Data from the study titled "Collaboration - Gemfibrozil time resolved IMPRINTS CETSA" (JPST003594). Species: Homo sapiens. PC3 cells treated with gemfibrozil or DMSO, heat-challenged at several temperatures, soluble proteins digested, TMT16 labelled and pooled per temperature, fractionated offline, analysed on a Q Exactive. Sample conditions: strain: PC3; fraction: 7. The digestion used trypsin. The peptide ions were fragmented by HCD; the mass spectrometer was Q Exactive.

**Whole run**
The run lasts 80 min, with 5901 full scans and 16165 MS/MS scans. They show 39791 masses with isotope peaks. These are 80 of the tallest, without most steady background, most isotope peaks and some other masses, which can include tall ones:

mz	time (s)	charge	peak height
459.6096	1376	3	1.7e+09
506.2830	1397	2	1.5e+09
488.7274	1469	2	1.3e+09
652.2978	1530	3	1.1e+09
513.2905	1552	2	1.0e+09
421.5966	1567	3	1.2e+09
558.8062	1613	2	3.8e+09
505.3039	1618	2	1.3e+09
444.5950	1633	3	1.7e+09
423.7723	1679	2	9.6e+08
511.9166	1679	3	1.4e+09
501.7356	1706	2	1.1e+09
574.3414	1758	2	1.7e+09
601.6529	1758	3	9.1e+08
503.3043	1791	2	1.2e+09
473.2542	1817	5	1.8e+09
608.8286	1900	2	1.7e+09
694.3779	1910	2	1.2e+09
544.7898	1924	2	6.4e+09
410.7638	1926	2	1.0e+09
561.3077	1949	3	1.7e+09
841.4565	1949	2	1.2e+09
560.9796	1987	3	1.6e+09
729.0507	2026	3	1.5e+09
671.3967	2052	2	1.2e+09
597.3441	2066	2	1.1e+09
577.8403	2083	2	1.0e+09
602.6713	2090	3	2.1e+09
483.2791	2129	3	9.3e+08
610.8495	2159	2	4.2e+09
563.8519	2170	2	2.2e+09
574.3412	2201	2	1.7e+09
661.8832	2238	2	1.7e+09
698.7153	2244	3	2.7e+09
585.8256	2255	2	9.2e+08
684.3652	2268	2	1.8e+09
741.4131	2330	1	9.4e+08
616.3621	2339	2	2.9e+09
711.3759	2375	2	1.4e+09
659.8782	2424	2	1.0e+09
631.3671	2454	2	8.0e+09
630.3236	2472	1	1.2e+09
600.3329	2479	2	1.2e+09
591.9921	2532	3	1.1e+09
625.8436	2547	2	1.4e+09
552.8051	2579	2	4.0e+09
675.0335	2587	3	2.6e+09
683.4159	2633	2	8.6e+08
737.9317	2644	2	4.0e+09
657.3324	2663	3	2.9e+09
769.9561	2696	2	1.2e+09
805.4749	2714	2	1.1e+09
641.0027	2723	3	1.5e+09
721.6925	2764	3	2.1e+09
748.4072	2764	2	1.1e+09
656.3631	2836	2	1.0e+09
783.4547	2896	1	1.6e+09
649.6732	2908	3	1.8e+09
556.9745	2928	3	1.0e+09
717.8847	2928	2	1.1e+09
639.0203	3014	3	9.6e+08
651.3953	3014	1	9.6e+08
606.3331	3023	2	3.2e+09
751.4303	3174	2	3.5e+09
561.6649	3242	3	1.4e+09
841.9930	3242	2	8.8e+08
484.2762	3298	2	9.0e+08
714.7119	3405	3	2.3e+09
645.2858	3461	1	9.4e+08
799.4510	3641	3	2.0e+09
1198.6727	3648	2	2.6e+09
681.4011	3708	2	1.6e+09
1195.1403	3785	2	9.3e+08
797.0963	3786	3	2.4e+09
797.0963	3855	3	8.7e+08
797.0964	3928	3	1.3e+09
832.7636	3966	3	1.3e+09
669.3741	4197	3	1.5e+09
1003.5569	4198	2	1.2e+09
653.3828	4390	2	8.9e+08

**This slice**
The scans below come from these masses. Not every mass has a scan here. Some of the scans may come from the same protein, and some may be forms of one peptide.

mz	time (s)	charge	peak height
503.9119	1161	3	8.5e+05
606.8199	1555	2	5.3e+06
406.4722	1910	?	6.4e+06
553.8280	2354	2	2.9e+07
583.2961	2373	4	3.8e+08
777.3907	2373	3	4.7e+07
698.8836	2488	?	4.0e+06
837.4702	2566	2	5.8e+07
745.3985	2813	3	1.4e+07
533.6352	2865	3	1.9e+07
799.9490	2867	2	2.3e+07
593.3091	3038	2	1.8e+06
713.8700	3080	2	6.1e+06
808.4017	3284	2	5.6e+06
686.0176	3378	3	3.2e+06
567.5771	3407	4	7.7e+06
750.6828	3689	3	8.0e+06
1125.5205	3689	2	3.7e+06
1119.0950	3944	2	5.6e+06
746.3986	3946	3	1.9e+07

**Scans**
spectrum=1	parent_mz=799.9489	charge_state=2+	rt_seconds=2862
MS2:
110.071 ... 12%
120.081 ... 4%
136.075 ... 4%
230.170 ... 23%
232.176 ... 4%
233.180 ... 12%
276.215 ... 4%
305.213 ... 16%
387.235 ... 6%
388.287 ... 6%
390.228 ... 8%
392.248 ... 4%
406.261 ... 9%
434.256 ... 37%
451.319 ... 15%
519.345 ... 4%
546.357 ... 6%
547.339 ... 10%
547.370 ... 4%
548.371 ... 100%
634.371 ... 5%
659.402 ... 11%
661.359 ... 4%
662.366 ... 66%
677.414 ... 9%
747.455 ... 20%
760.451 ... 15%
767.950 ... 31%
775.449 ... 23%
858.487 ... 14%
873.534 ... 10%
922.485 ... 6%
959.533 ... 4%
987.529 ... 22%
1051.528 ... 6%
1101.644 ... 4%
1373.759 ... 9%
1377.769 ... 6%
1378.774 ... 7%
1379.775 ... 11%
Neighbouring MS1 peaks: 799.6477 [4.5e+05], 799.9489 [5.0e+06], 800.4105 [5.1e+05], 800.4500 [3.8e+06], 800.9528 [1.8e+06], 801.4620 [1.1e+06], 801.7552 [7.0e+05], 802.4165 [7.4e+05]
First choice: (+304.21)-ELDIM(+15.99)EPK(+304.21) 99%
Source protein: 26S proteasome non-ATPase regulatory subunit 2 (PSMD2, Q13200)
Ion assignments: 305.213 = cleaved tag | 406.261 = a1 | 434.256 = b1 | 451.319 = y1 | 519.345 = a2 | 547.339 = b2 | 548.371 = y2 | 634.371 = a3 | 659.402 = y3-H2O | 662.366 = b3 | 677.414 = y3 | 747.455 = a4 | 760.451 = y4-CH4SO | 767.950 = precursor-CH4SO++ | 775.449 = b4 | 858.487 = b5-CH4SO | 873.534 = y5-CH4SO | 922.485 = b5 | 987.529 = b6-CH4SO | 1051.528 = b6 | 1101.644 = y7-CH4SO

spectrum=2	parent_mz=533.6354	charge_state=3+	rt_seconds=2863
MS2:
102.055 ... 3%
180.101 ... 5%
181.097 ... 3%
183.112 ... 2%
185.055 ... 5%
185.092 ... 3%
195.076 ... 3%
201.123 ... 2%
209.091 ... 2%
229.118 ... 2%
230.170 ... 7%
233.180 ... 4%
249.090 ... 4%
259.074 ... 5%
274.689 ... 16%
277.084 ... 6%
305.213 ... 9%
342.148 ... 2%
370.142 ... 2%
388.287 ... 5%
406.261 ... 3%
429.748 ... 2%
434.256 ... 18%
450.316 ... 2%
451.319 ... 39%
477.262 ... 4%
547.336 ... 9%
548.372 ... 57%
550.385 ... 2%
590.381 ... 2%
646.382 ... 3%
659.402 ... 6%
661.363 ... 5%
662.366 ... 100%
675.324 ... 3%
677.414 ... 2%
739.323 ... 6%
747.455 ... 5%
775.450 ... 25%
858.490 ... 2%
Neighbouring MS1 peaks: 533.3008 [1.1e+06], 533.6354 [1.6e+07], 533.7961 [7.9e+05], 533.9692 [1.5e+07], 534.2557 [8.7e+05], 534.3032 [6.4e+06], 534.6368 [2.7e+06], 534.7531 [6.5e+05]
The same neutral mass as scan 1, at another charge and at about the same time. Shared peaks include that scan's b1, b2, b3, b4, y1, y2 and y3.
First choice: (+304.21)-ELDIM(+15.99)EPK(+304.21) 99%
Source protein: 26S proteasome non-ATPase regulatory subunit 2 (PSMD2, Q13200)
Ion assignments: 102.055 = imm(E) | 201.123 = LD-CO internal | 229.118 = LD internal | 249.090 = M(+15.99)E-CO internal | 259.074 = M(+15.99)E-H2O internal | 274.689 = y2++ | 277.084 = M(+15.99)E internal | 305.213 = cleaved tag | 406.261 = a1 | 434.256 = b1 | 451.319 = y1 | 547.336 = b2 | 548.372 = y2 | 659.402 = y3-H2O | 662.366 = b3 | 677.414 = y3 | 747.455 = a4 | 775.450 = b4 | 858.490 = b5-CH4SO

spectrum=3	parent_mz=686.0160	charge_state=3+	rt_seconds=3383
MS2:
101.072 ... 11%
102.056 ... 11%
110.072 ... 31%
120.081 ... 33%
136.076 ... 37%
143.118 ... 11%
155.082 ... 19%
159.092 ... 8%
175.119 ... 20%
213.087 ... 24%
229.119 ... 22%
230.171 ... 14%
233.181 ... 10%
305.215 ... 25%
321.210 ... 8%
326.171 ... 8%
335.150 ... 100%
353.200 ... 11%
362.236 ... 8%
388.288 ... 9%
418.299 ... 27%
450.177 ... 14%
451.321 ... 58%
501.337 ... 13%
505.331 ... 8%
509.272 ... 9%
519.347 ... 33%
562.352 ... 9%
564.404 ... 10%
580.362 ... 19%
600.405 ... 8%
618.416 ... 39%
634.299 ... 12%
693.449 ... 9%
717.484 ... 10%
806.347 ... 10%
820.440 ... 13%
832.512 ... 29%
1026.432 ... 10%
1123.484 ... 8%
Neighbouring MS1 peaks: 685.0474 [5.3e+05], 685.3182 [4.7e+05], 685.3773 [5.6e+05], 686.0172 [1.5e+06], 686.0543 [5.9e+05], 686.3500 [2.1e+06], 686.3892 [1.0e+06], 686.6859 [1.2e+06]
First choice: (+304.21)-LTVVDTPGYGDAIN(+0.98)C(+57.02)R 99%
Source protein: Septin-2 (SEPTIN2, Q15019)
Ion assignments: 136.076 = imm(Y) | 155.082 = PG internal | 175.119 = y1 | 229.119 = IN(+0.98) internal | 305.215 = cleaved tag | 335.150 = y2 | 418.299 = b1 | 450.177 = y3 | 501.337 = b2-H2O | 519.347 = b2 | 600.405 = b3-H2O | 618.416 = b3 | 634.299 = y5 | 717.484 = b4 | 806.347 = y7 | 832.512 = b5 | 1026.432 = y9 | 1123.484 = y10

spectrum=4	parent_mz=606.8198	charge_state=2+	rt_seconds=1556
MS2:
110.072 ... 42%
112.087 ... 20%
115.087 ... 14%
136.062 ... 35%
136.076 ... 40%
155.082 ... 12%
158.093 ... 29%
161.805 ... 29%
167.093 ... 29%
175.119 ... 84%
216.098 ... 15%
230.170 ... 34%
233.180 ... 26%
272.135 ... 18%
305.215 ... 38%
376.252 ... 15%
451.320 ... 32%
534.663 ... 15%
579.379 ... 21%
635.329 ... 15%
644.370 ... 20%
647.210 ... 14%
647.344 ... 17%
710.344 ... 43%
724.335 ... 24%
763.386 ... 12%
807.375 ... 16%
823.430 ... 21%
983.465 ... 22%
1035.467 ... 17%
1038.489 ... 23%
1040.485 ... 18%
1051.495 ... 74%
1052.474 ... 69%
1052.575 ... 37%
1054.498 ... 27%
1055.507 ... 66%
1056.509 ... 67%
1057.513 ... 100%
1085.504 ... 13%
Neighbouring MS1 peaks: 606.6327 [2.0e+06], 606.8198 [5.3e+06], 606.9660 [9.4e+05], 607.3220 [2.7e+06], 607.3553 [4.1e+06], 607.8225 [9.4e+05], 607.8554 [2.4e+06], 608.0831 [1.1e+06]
First choice: (+304.21)-TC(+57.02)SGLTNR 98%
Source protein: Protein disulfide isomerase CRELD2 (CRELD2, Q6UXH1)
Ion assignments: 112.087 = imm(R-NH3) | 158.093 = y1-NH3 | 175.119 = y1 | 272.135 = y2-NH3 | 305.215 = cleaved tag | 647.344 = y6 | 710.344 = b4 | 807.375 = y7 | 823.430 = b5

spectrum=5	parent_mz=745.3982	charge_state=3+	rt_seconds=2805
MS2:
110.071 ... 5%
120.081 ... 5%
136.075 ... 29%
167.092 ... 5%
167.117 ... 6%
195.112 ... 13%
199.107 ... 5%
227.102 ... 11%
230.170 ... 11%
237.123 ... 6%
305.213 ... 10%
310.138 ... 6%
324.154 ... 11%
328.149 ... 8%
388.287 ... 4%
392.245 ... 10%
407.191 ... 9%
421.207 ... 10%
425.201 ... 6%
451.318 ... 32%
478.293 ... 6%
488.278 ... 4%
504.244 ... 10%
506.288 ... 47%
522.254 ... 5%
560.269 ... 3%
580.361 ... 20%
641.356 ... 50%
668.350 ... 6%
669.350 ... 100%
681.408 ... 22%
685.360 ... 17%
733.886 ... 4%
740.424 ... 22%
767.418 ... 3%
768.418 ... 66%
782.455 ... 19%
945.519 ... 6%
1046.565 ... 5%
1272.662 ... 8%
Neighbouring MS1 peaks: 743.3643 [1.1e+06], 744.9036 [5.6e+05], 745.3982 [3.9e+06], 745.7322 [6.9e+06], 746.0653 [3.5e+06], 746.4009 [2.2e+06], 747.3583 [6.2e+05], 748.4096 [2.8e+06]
First choice: (+304.21)-SNYVPPPETYTTEK(+304.21) 99%
Source protein: UPF0690 protein C1orf52 (C1orf52, Q8N6N3)
Ion assignments: 136.075 = imm(Y) | 167.117 = PP-CO internal | 195.112 = PP internal | 199.107 = PE-CO internal | 227.102 = PE internal | 305.213 = cleaved tag | 310.138 = PET-H2O internal | 324.154 = PPE internal | 328.149 = PET internal | 392.245 = b1 | 421.207 = PPPE internal | 425.201 = PPET internal | 451.318 = y1 | 478.293 = a2 | 488.278 = b2-H2O | 506.288 = b2 | 522.254 = PPPET internal | 580.361 = y2 | 641.356 = a3 | 669.350 = b3 | 681.408 = y3 | 685.360 = y9++ | 733.886 = y10++ | 740.424 = a4 | 768.418 = b4 | 782.455 = y4 | 945.519 = y5 | 1046.565 = y6 | 1272.662 = y8

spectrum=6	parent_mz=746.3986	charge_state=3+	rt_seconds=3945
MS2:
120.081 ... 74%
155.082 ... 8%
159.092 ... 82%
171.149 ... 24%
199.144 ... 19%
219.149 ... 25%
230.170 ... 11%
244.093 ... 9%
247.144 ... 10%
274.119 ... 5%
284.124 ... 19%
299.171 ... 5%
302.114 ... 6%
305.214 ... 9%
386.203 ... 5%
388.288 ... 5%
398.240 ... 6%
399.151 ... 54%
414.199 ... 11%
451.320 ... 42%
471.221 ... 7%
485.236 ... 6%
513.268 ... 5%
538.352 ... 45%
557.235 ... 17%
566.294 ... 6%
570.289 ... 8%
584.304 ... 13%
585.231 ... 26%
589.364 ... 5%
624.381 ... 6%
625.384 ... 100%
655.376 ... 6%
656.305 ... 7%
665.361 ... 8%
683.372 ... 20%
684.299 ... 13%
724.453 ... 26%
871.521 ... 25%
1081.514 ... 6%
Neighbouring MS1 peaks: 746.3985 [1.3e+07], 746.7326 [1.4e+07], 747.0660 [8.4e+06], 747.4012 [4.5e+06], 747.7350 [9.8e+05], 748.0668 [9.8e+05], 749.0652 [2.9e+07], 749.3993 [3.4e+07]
First choice: VVADGAGLPGEDWVFVSSK(+304.21) 99%
Source protein: GDP-L-fucose synthase (GFUS, Q13630)
Ion assignments: 120.081 = imm(F) | 155.082 = PG internal | 159.092 = imm(W) | 171.149 = a2 | 199.144 = b2 | 219.149 = VF-CO internal | 244.093 = ADG internal | 247.144 = VF internal | 274.119 = DW-CO internal | 284.124 = PGE internal | 299.171 = GAGL internal | 302.114 = DW internal | 305.214 = cleaved tag | 399.151 = PGED internal | 451.320 = y1 | 513.268 = b6 | 538.352 = y2 | 570.289 = b7 | 585.231 = PGEDW internal | 625.384 = y3 | 655.376 = a8 | 665.361 = b8-H2O | 683.372 = b8 | 684.299 = PGEDWV internal | 724.453 = y4 | 871.521 = y5 | 1081.514 = b12

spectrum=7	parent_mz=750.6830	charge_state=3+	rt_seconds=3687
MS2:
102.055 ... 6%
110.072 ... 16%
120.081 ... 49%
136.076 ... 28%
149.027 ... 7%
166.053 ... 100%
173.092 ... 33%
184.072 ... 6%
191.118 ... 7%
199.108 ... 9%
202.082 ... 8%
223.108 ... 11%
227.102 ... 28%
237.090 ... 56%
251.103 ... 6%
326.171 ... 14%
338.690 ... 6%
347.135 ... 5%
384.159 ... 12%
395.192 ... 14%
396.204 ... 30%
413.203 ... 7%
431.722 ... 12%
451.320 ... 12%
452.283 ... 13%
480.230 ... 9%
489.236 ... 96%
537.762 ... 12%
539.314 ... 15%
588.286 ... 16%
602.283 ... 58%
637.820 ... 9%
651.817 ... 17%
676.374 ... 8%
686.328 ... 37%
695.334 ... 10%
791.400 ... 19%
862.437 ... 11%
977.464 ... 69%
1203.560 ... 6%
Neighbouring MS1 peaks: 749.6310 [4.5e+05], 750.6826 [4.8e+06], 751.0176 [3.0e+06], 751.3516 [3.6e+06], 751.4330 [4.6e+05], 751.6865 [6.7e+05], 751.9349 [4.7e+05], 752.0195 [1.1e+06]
First choice: (+304.21)-FSHDADPEVSYNSIFAM(+15.99) 99%
Source protein: 26S proteasome non-ATPase regulatory subunit 2 (PSMD2, Q13200)
Ion assignments: 102.055 = imm(E) | 110.072 = imm(H) | 120.081 = imm(F) | 136.076 = imm(Y) | 166.053 = y1 | 173.092 = y2-CH4SO | 184.072 = NS-H2O internal | 199.108 = PE-CO internal | 202.082 = NS internal | 223.108 = SY-CO internal | 227.102 = PE internal | 237.090 = y2 | 251.103 = SY internal | 326.171 = PEV internal | 338.690 = b3++ | 384.159 = y3 | 396.204 = b4++ | 413.203 = PEVS internal | 431.722 = b5++ | 452.283 = b1 | 480.230 = b6-H2O++ | 489.236 = b6++ | 537.762 = b7++ | 539.314 = b2 | 602.283 = b8++ | 651.817 = b9++ | 676.374 = b3 | 686.328 = b10-H2O++ | 695.334 = b10++ | 791.400 = b4 | 862.437 = b5 | 977.464 = b6 | 1203.560 = b8

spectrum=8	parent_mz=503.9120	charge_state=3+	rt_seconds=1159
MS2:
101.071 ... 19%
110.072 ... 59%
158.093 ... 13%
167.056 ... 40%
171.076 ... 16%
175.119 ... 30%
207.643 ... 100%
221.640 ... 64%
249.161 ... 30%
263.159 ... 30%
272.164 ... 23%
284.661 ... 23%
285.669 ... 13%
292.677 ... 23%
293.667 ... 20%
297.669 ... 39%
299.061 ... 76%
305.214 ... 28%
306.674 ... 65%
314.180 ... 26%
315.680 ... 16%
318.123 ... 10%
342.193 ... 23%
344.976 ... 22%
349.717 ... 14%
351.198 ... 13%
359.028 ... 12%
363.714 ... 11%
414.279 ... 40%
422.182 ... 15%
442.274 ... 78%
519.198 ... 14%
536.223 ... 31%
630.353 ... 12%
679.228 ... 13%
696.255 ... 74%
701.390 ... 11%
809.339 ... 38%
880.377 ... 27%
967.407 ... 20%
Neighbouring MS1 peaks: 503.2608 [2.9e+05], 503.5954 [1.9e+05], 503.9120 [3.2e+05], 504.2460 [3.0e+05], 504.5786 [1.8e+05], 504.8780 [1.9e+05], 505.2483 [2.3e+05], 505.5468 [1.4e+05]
First choice: (+304.21)-HTSALC(+57.02)NSC(+57.02)R 99%
Source protein: Talin-1 (TLN1, Q9Y490)
Ion assignments: 110.072 = imm(H) | 158.093 = y1-NH3 | 175.119 = y1 | 221.640 = b1++ | 263.159 = b2-H2O++ | 272.164 = b2++ | 305.214 = cleaved tag | 306.674 = b3-H2O++ | 315.680 = b3++ | 318.123 = y2-NH3 | 342.193 = b4-H2O++ | 351.198 = b4++ | 414.279 = a1 | 422.182 = y3 | 442.274 = b1 | 519.198 = y4-NH3 | 536.223 = y4 | 630.353 = b3 | 679.228 = y5-NH3 | 696.255 = y5 | 701.390 = b4 | 809.339 = y6 | 880.377 = y7 | 967.407 = y8

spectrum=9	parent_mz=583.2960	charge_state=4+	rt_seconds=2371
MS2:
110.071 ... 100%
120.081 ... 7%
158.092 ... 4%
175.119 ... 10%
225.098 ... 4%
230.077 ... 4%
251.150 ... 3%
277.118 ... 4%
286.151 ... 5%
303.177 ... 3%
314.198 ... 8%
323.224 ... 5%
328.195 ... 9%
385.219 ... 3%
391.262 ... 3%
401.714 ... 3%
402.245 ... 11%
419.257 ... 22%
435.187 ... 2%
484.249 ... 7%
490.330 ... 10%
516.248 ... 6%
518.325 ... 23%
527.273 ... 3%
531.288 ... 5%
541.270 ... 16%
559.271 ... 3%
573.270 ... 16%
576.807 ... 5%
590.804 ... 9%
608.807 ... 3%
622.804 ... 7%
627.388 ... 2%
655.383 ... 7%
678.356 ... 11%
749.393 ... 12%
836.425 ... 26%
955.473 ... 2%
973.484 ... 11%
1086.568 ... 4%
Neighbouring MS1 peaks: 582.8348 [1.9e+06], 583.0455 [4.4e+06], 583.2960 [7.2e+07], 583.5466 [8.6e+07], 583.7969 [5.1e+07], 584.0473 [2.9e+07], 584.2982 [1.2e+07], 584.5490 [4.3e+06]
First choice: (+304.21)-NVHM(+15.99)NDNVLHSAFEVGAR 99%
Source protein: GDP-L-fucose synthase (GFUS, Q13630)
Ion assignments: 110.071 = imm(H) | 120.081 = imm(F) | 158.092 = y1-NH3 | 175.119 = y1 | 225.098 = HS internal | 230.077 = ND internal | 251.150 = LH internal | 277.118 = FE internal | 286.151 = y3-NH3 | 303.177 = y3 | 328.195 = b3++ | 385.219 = y4-NH3 | 391.262 = a1 | 401.714 = b4++ | 402.245 = y4 | 419.257 = b1 | 435.187 = SAFE internal | 490.330 = a2 | 516.248 = b6++ | 518.325 = b2 | 531.288 = y5 | 559.271 = y15+++ | 573.270 = b7++ | 622.804 = b8++ | 627.388 = a3 | 655.383 = b3 | 678.356 = y6 | 749.393 = y7 | 836.425 = y8 | 955.473 = y9-H2O | 973.484 = y9 | 1086.568 = y10

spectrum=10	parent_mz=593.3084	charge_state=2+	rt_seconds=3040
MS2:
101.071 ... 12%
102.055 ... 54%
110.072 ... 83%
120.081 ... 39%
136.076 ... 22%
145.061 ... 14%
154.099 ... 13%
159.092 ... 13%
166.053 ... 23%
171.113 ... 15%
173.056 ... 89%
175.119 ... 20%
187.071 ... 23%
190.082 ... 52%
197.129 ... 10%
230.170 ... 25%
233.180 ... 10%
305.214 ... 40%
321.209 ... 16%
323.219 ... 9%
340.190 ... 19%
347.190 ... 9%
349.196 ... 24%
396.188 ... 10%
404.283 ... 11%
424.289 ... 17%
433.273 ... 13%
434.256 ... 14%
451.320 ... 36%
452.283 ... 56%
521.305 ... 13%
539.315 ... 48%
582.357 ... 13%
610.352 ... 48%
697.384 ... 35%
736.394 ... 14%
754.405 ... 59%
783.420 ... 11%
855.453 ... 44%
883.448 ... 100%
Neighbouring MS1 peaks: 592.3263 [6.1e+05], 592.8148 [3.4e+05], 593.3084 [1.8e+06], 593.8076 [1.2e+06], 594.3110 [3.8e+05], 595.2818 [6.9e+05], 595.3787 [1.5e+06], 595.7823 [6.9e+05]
First choice: (+304.21)-FSASGELGN 99%
Source protein: Proliferating cell nuclear antigen (PCNA, P12004)
Ion assignments: 102.055 = imm(E) | 120.081 = imm(F) | 145.061 = SG internal | 171.113 = LG internal | 173.056 = y2-NH3 | 187.071 = GE internal | 190.082 = y2 | 305.214 = cleaved tag | 424.289 = a1 | 452.283 = b1 | 521.305 = b2-H2O | 539.315 = b2 | 582.357 = a3 | 610.352 = b3 | 697.384 = b4 | 736.394 = b5-H2O | 754.405 = b5 | 855.453 = a6 | 883.448 = b6

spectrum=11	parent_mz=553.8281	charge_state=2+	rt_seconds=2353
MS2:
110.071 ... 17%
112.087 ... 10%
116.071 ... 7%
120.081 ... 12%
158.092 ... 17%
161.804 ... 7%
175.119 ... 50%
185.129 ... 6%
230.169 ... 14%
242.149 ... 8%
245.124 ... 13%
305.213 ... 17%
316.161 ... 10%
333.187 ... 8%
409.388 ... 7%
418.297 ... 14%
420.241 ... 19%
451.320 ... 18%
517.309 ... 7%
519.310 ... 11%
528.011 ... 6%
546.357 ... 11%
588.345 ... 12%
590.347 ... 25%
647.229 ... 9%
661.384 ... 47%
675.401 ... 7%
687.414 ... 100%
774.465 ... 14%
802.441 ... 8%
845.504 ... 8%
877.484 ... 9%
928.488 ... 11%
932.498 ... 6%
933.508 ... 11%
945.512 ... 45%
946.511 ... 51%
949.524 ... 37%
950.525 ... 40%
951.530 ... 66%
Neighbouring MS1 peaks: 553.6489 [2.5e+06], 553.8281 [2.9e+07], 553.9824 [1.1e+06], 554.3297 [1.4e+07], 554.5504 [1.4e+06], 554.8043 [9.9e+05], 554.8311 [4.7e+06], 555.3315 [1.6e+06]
First choice: (+304.21)-DVAALASR 99%
Source protein: Biogenesis of lysosome-related organelles complex 1 subunit 3 (BLOC1S3, Q6QNY0)
Ion assignments: 112.087 = imm(R-NH3) | 158.092 = y1-NH3 | 175.119 = y1 | 185.129 = AL internal | 242.149 = VAA internal | 245.124 = y2-NH3 | 305.213 = cleaved tag | 316.161 = y3-NH3 | 333.187 = y3 | 420.241 = b1 | 517.309 = y5 | 519.310 = b2 | 588.345 = y6 | 590.347 = b3 | 661.384 = b4 | 687.414 = y7 | 774.465 = b5 | 845.504 = b6

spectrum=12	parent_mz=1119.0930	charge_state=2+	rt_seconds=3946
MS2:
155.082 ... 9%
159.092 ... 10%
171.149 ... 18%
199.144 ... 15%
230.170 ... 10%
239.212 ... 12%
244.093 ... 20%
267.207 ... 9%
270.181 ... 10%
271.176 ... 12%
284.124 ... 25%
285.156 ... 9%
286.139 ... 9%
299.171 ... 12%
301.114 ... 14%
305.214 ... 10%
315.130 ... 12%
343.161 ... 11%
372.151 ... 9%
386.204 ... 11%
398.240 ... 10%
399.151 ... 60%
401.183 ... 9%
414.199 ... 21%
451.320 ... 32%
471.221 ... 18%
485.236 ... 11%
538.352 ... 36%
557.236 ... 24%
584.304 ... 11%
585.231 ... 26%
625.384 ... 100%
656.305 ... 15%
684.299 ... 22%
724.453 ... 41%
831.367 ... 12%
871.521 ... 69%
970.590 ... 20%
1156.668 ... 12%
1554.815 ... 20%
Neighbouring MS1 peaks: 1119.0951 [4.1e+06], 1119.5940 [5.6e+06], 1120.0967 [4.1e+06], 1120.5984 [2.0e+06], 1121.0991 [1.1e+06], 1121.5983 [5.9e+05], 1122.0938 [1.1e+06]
The same neutral mass as scan 6, in a different charge state and at about the same time. Shared peaks include that scan's b2, y1, y2, y3, y4 and y5.
First choice: VVADGAGLPGEDWVFVSSK(+304.21) 99%
Source protein: GDP-L-fucose synthase (GFUS, Q13630)
Ion assignments: 155.082 = PG internal | 159.092 = imm(W) | 171.149 = a2 | 199.144 = b2 | 244.093 = ADG internal | 270.181 = b3 | 284.124 = PGE internal | 286.139 = VAD internal | 299.171 = GAGL internal | 301.114 = DGAG internal | 305.214 = cleaved tag | 315.130 = ADGA internal | 343.161 = VADG internal | 399.151 = PGED internal | 401.183 = DWV internal | 451.320 = y1 | 538.352 = y2 | 585.231 = PGEDW internal | 625.384 = y3 | 684.299 = PGEDWV internal | 724.453 = y4 | 871.521 = y5 | 970.590 = y6 | 1156.668 = y7 | 1554.815 = y11

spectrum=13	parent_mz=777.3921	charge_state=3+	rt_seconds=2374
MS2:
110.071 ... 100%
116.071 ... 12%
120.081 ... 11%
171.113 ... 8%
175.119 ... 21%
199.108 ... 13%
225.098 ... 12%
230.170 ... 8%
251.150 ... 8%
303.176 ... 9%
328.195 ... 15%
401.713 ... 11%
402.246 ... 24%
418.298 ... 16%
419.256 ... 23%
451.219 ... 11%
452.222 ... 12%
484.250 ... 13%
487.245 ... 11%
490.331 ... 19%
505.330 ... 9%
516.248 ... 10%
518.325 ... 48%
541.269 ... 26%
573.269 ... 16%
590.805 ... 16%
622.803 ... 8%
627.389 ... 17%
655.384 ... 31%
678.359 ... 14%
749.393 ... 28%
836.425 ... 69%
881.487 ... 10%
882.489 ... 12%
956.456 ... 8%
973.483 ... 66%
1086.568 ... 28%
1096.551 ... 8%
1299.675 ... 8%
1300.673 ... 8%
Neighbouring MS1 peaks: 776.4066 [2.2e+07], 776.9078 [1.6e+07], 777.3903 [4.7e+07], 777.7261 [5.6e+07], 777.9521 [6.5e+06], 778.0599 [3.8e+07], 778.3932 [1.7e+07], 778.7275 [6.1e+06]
The same neutral mass as scan 9, at another charge and at about the same time. Shared peaks include scan 9's y1, y3, y4, y6, y7, y8, y9 and y10.
First choice: (+304.21)-NVHM(+15.99)NDNVLHSAFEVGAR 99%
Source protein: GDP-L-fucose synthase (GFUS, Q13630)
Ion assignments: 110.071 = imm(H) | 120.081 = imm(F) | 175.119 = y1 | 225.098 = HS internal | 251.150 = LH internal | 303.176 = y3 | 328.195 = b3++ | 401.713 = b4++ | 402.246 = y4 | 419.256 = b1 | 487.245 = y9++ | 490.331 = a2 | 516.248 = b6++ | 518.325 = b2 | 573.269 = b7++ | 622.803 = b8++ | 627.389 = a3 | 655.384 = b3 | 678.359 = y6 | 749.393 = y7 | 836.425 = y8 | 956.456 = y17++ | 973.483 = y9 | 1086.568 = y10 | 1299.675 = y12 | 1300.673 = y12 isotope

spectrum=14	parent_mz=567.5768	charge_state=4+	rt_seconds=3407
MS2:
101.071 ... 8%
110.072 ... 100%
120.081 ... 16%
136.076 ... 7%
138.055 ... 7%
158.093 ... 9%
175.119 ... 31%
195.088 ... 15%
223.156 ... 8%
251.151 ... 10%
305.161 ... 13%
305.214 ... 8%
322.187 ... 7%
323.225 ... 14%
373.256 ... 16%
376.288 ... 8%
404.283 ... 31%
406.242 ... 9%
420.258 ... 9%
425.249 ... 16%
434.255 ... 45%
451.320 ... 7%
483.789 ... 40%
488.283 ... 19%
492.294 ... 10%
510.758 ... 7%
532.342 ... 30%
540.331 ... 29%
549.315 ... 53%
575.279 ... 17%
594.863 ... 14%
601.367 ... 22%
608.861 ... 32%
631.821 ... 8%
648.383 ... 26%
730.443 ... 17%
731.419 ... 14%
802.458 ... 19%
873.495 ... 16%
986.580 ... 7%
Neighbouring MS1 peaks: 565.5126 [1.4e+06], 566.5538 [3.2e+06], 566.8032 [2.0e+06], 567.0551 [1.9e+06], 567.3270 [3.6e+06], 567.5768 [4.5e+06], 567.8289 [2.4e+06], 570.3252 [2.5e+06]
First choice: (+304.21)-VQPTHVIHLAAM(+15.99)VGGLFR as its M+1 isotope 99%
Source protein: GDP-L-fucose synthase (GFUS, Q13630)
Ion assignments: 101.071 = imm(Q) | 110.072 = imm(H) | 120.081 = imm(F) | 158.093 = y1-NH3 | 175.119 = y1 | 223.156 = IH-CO internal | 251.151 = IH internal | 305.161 = y2-NH3 | 305.214 = cleaved tag | 322.187 = y2 | 376.288 = a1 | 404.283 = b1 | 406.242 = b8+++ | 425.249 = b5-H2O++ | 434.255 = b5++ | 483.789 = b6++ | 492.294 = y4 | 532.342 = b2 | 540.331 = b7++ | 549.315 = y5 | 608.861 = b8++ | 648.383 = y6 | 730.443 = b4 | 731.419 = y7-CH4SO | 802.458 = y8-CH4SO | 873.495 = y9-CH4SO | 986.580 = y10-CH4SO

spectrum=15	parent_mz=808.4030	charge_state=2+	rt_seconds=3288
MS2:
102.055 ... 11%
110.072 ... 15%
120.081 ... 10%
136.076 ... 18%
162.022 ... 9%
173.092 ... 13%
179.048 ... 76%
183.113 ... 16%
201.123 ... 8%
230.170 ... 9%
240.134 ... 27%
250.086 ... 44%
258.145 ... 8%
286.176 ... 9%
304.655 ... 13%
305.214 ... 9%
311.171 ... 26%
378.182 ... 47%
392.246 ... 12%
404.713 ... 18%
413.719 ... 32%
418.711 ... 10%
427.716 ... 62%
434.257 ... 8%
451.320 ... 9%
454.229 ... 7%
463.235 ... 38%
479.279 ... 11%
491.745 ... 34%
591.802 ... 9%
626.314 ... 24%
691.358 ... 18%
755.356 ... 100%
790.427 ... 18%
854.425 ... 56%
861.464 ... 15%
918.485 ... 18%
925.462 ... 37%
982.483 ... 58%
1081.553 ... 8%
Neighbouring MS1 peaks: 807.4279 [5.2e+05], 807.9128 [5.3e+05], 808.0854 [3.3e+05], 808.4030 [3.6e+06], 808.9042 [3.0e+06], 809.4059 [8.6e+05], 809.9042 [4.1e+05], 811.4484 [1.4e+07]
First choice: (+304.21)-SSM(+15.99)EVAGVTALAC(+57.02) 99%
Source protein: 26S proteasome non-ATPase regulatory subunit 2 (PSMD2, Q13200)
Ion assignments: 102.055 = imm(E) | 173.092 = TA internal | 179.048 = y1 | 183.113 = VT-H2O internal | 201.123 = VT internal | 240.134 = GVT-H2O internal | 250.086 = y2 | 258.145 = GVT internal | 286.176 = TAL internal | 305.214 = cleaved tag | 392.246 = b1 | 479.279 = b2 | 626.314 = b3 | 691.358 = b4-CH4SO | 755.356 = b4 | 790.427 = b5-CH4SO | 854.425 = b5 | 861.464 = b6-CH4SO | 918.485 = b7-CH4SO | 925.462 = b6 | 982.483 = b7 | 1081.553 = b8

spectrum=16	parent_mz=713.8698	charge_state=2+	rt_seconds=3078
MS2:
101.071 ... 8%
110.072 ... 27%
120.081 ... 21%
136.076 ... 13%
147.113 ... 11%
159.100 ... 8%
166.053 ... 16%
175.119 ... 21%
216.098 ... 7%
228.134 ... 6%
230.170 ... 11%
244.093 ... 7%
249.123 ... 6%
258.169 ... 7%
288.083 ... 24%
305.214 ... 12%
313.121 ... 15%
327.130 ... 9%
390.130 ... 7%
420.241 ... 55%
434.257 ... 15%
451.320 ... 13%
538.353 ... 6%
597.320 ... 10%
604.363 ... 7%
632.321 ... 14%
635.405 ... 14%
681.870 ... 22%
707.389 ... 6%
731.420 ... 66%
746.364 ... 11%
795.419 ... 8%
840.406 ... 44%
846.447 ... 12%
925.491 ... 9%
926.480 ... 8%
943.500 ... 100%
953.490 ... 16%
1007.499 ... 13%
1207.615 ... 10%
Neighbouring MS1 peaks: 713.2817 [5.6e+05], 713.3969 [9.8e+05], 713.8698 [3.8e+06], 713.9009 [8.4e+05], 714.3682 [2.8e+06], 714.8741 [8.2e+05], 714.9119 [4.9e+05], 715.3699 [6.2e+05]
First choice: (+304.21)-DPN(+0.98)NLFM(+15.99)VR 98%
Source protein: 26S proteasome non-ATPase regulatory subunit 2 (PSMD2, Q13200)
Ion assignments: 120.081 = imm(F) | 175.119 = y1 | 305.214 = cleaved tag | 327.130 = PN(+0.98)N internal | 420.241 = b1 | 632.321 = b3 | 681.870 = precursor-CH4SO++ | 731.420 = y6-CH4SO | 746.364 = b4 | 795.419 = y6 | 846.447 = y7-CH4SO | 943.500 = y8-CH4SO | 1007.499 = y8

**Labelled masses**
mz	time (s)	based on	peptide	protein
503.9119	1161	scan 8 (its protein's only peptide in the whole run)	(+304.21)-HTSALC(+57.02)NSC(+57.02)R	TLN1 (rests on one peptide)
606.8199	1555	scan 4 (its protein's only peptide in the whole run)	(+304.21)-TC(+57.02)SGLTNR	CRELD2 (rests on one peptide)
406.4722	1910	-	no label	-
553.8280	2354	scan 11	(+304.21)-DVAALASR	BLOC1S3
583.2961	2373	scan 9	(+304.21)-NVHM(+15.99)NDNVLHSAFEVGAR	GFUS
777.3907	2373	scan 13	(+304.21)-NVHM(+15.99)NDNVLHSAFEVGAR	GFUS
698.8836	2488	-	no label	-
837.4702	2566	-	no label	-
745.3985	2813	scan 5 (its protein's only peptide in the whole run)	(+304.21)-SNYVPPPETYTTEK(+304.21)	C1orf52 (rests on one peptide)
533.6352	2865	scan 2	(+304.21)-ELDIM(+15.99)EPK(+304.21)	PSMD2
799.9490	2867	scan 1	(+304.21)-ELDIM(+15.99)EPK(+304.21)	PSMD2
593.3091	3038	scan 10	(+304.21)-FSASGELGN	PCNA
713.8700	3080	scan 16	(+304.21)-DPN(+0.98)NLFM(+15.99)VR	PSMD2
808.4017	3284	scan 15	(+304.21)-SSM(+15.99)EVAGVTALAC(+57.02)	PSMD2
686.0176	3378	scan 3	(+304.21)-LTVVDTPGYGDAIN(+0.98)C(+57.02)R	SEPTIN2
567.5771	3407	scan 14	(+304.21)-VQPTHVIHLAAM(+15.99)VGGLFR as its M+1 isotope	GFUS
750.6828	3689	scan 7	(+304.21)-FSHDADPEVSYNSIFAM(+15.99)	PSMD2
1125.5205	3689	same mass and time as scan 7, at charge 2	(+304.21)-FSHDADPEVSYNSIFAM(+15.99)	PSMD2
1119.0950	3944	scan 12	VVADGAGLPGEDWVFVSSK(+304.21)	GFUS
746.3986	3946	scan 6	VVADGAGLPGEDWVFVSSK(+304.21)	GFUS

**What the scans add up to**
- Scans 1, 2, 7, 15 and 16: 4 peptides of 26S proteasome non-ATPase regulatory subunit 2 (PSMD2, Q13200). These scans cover residues 336-343, 510-522, 713-729 and 755-763 of its 908 residues.
- Scans 6, 9, 12, 13 and 14: 3 peptides of GDP-L-fucose synthase (GFUS, Q13630). These scans cover residues 26-44, 61-78 and 90-107 of its 321 residues.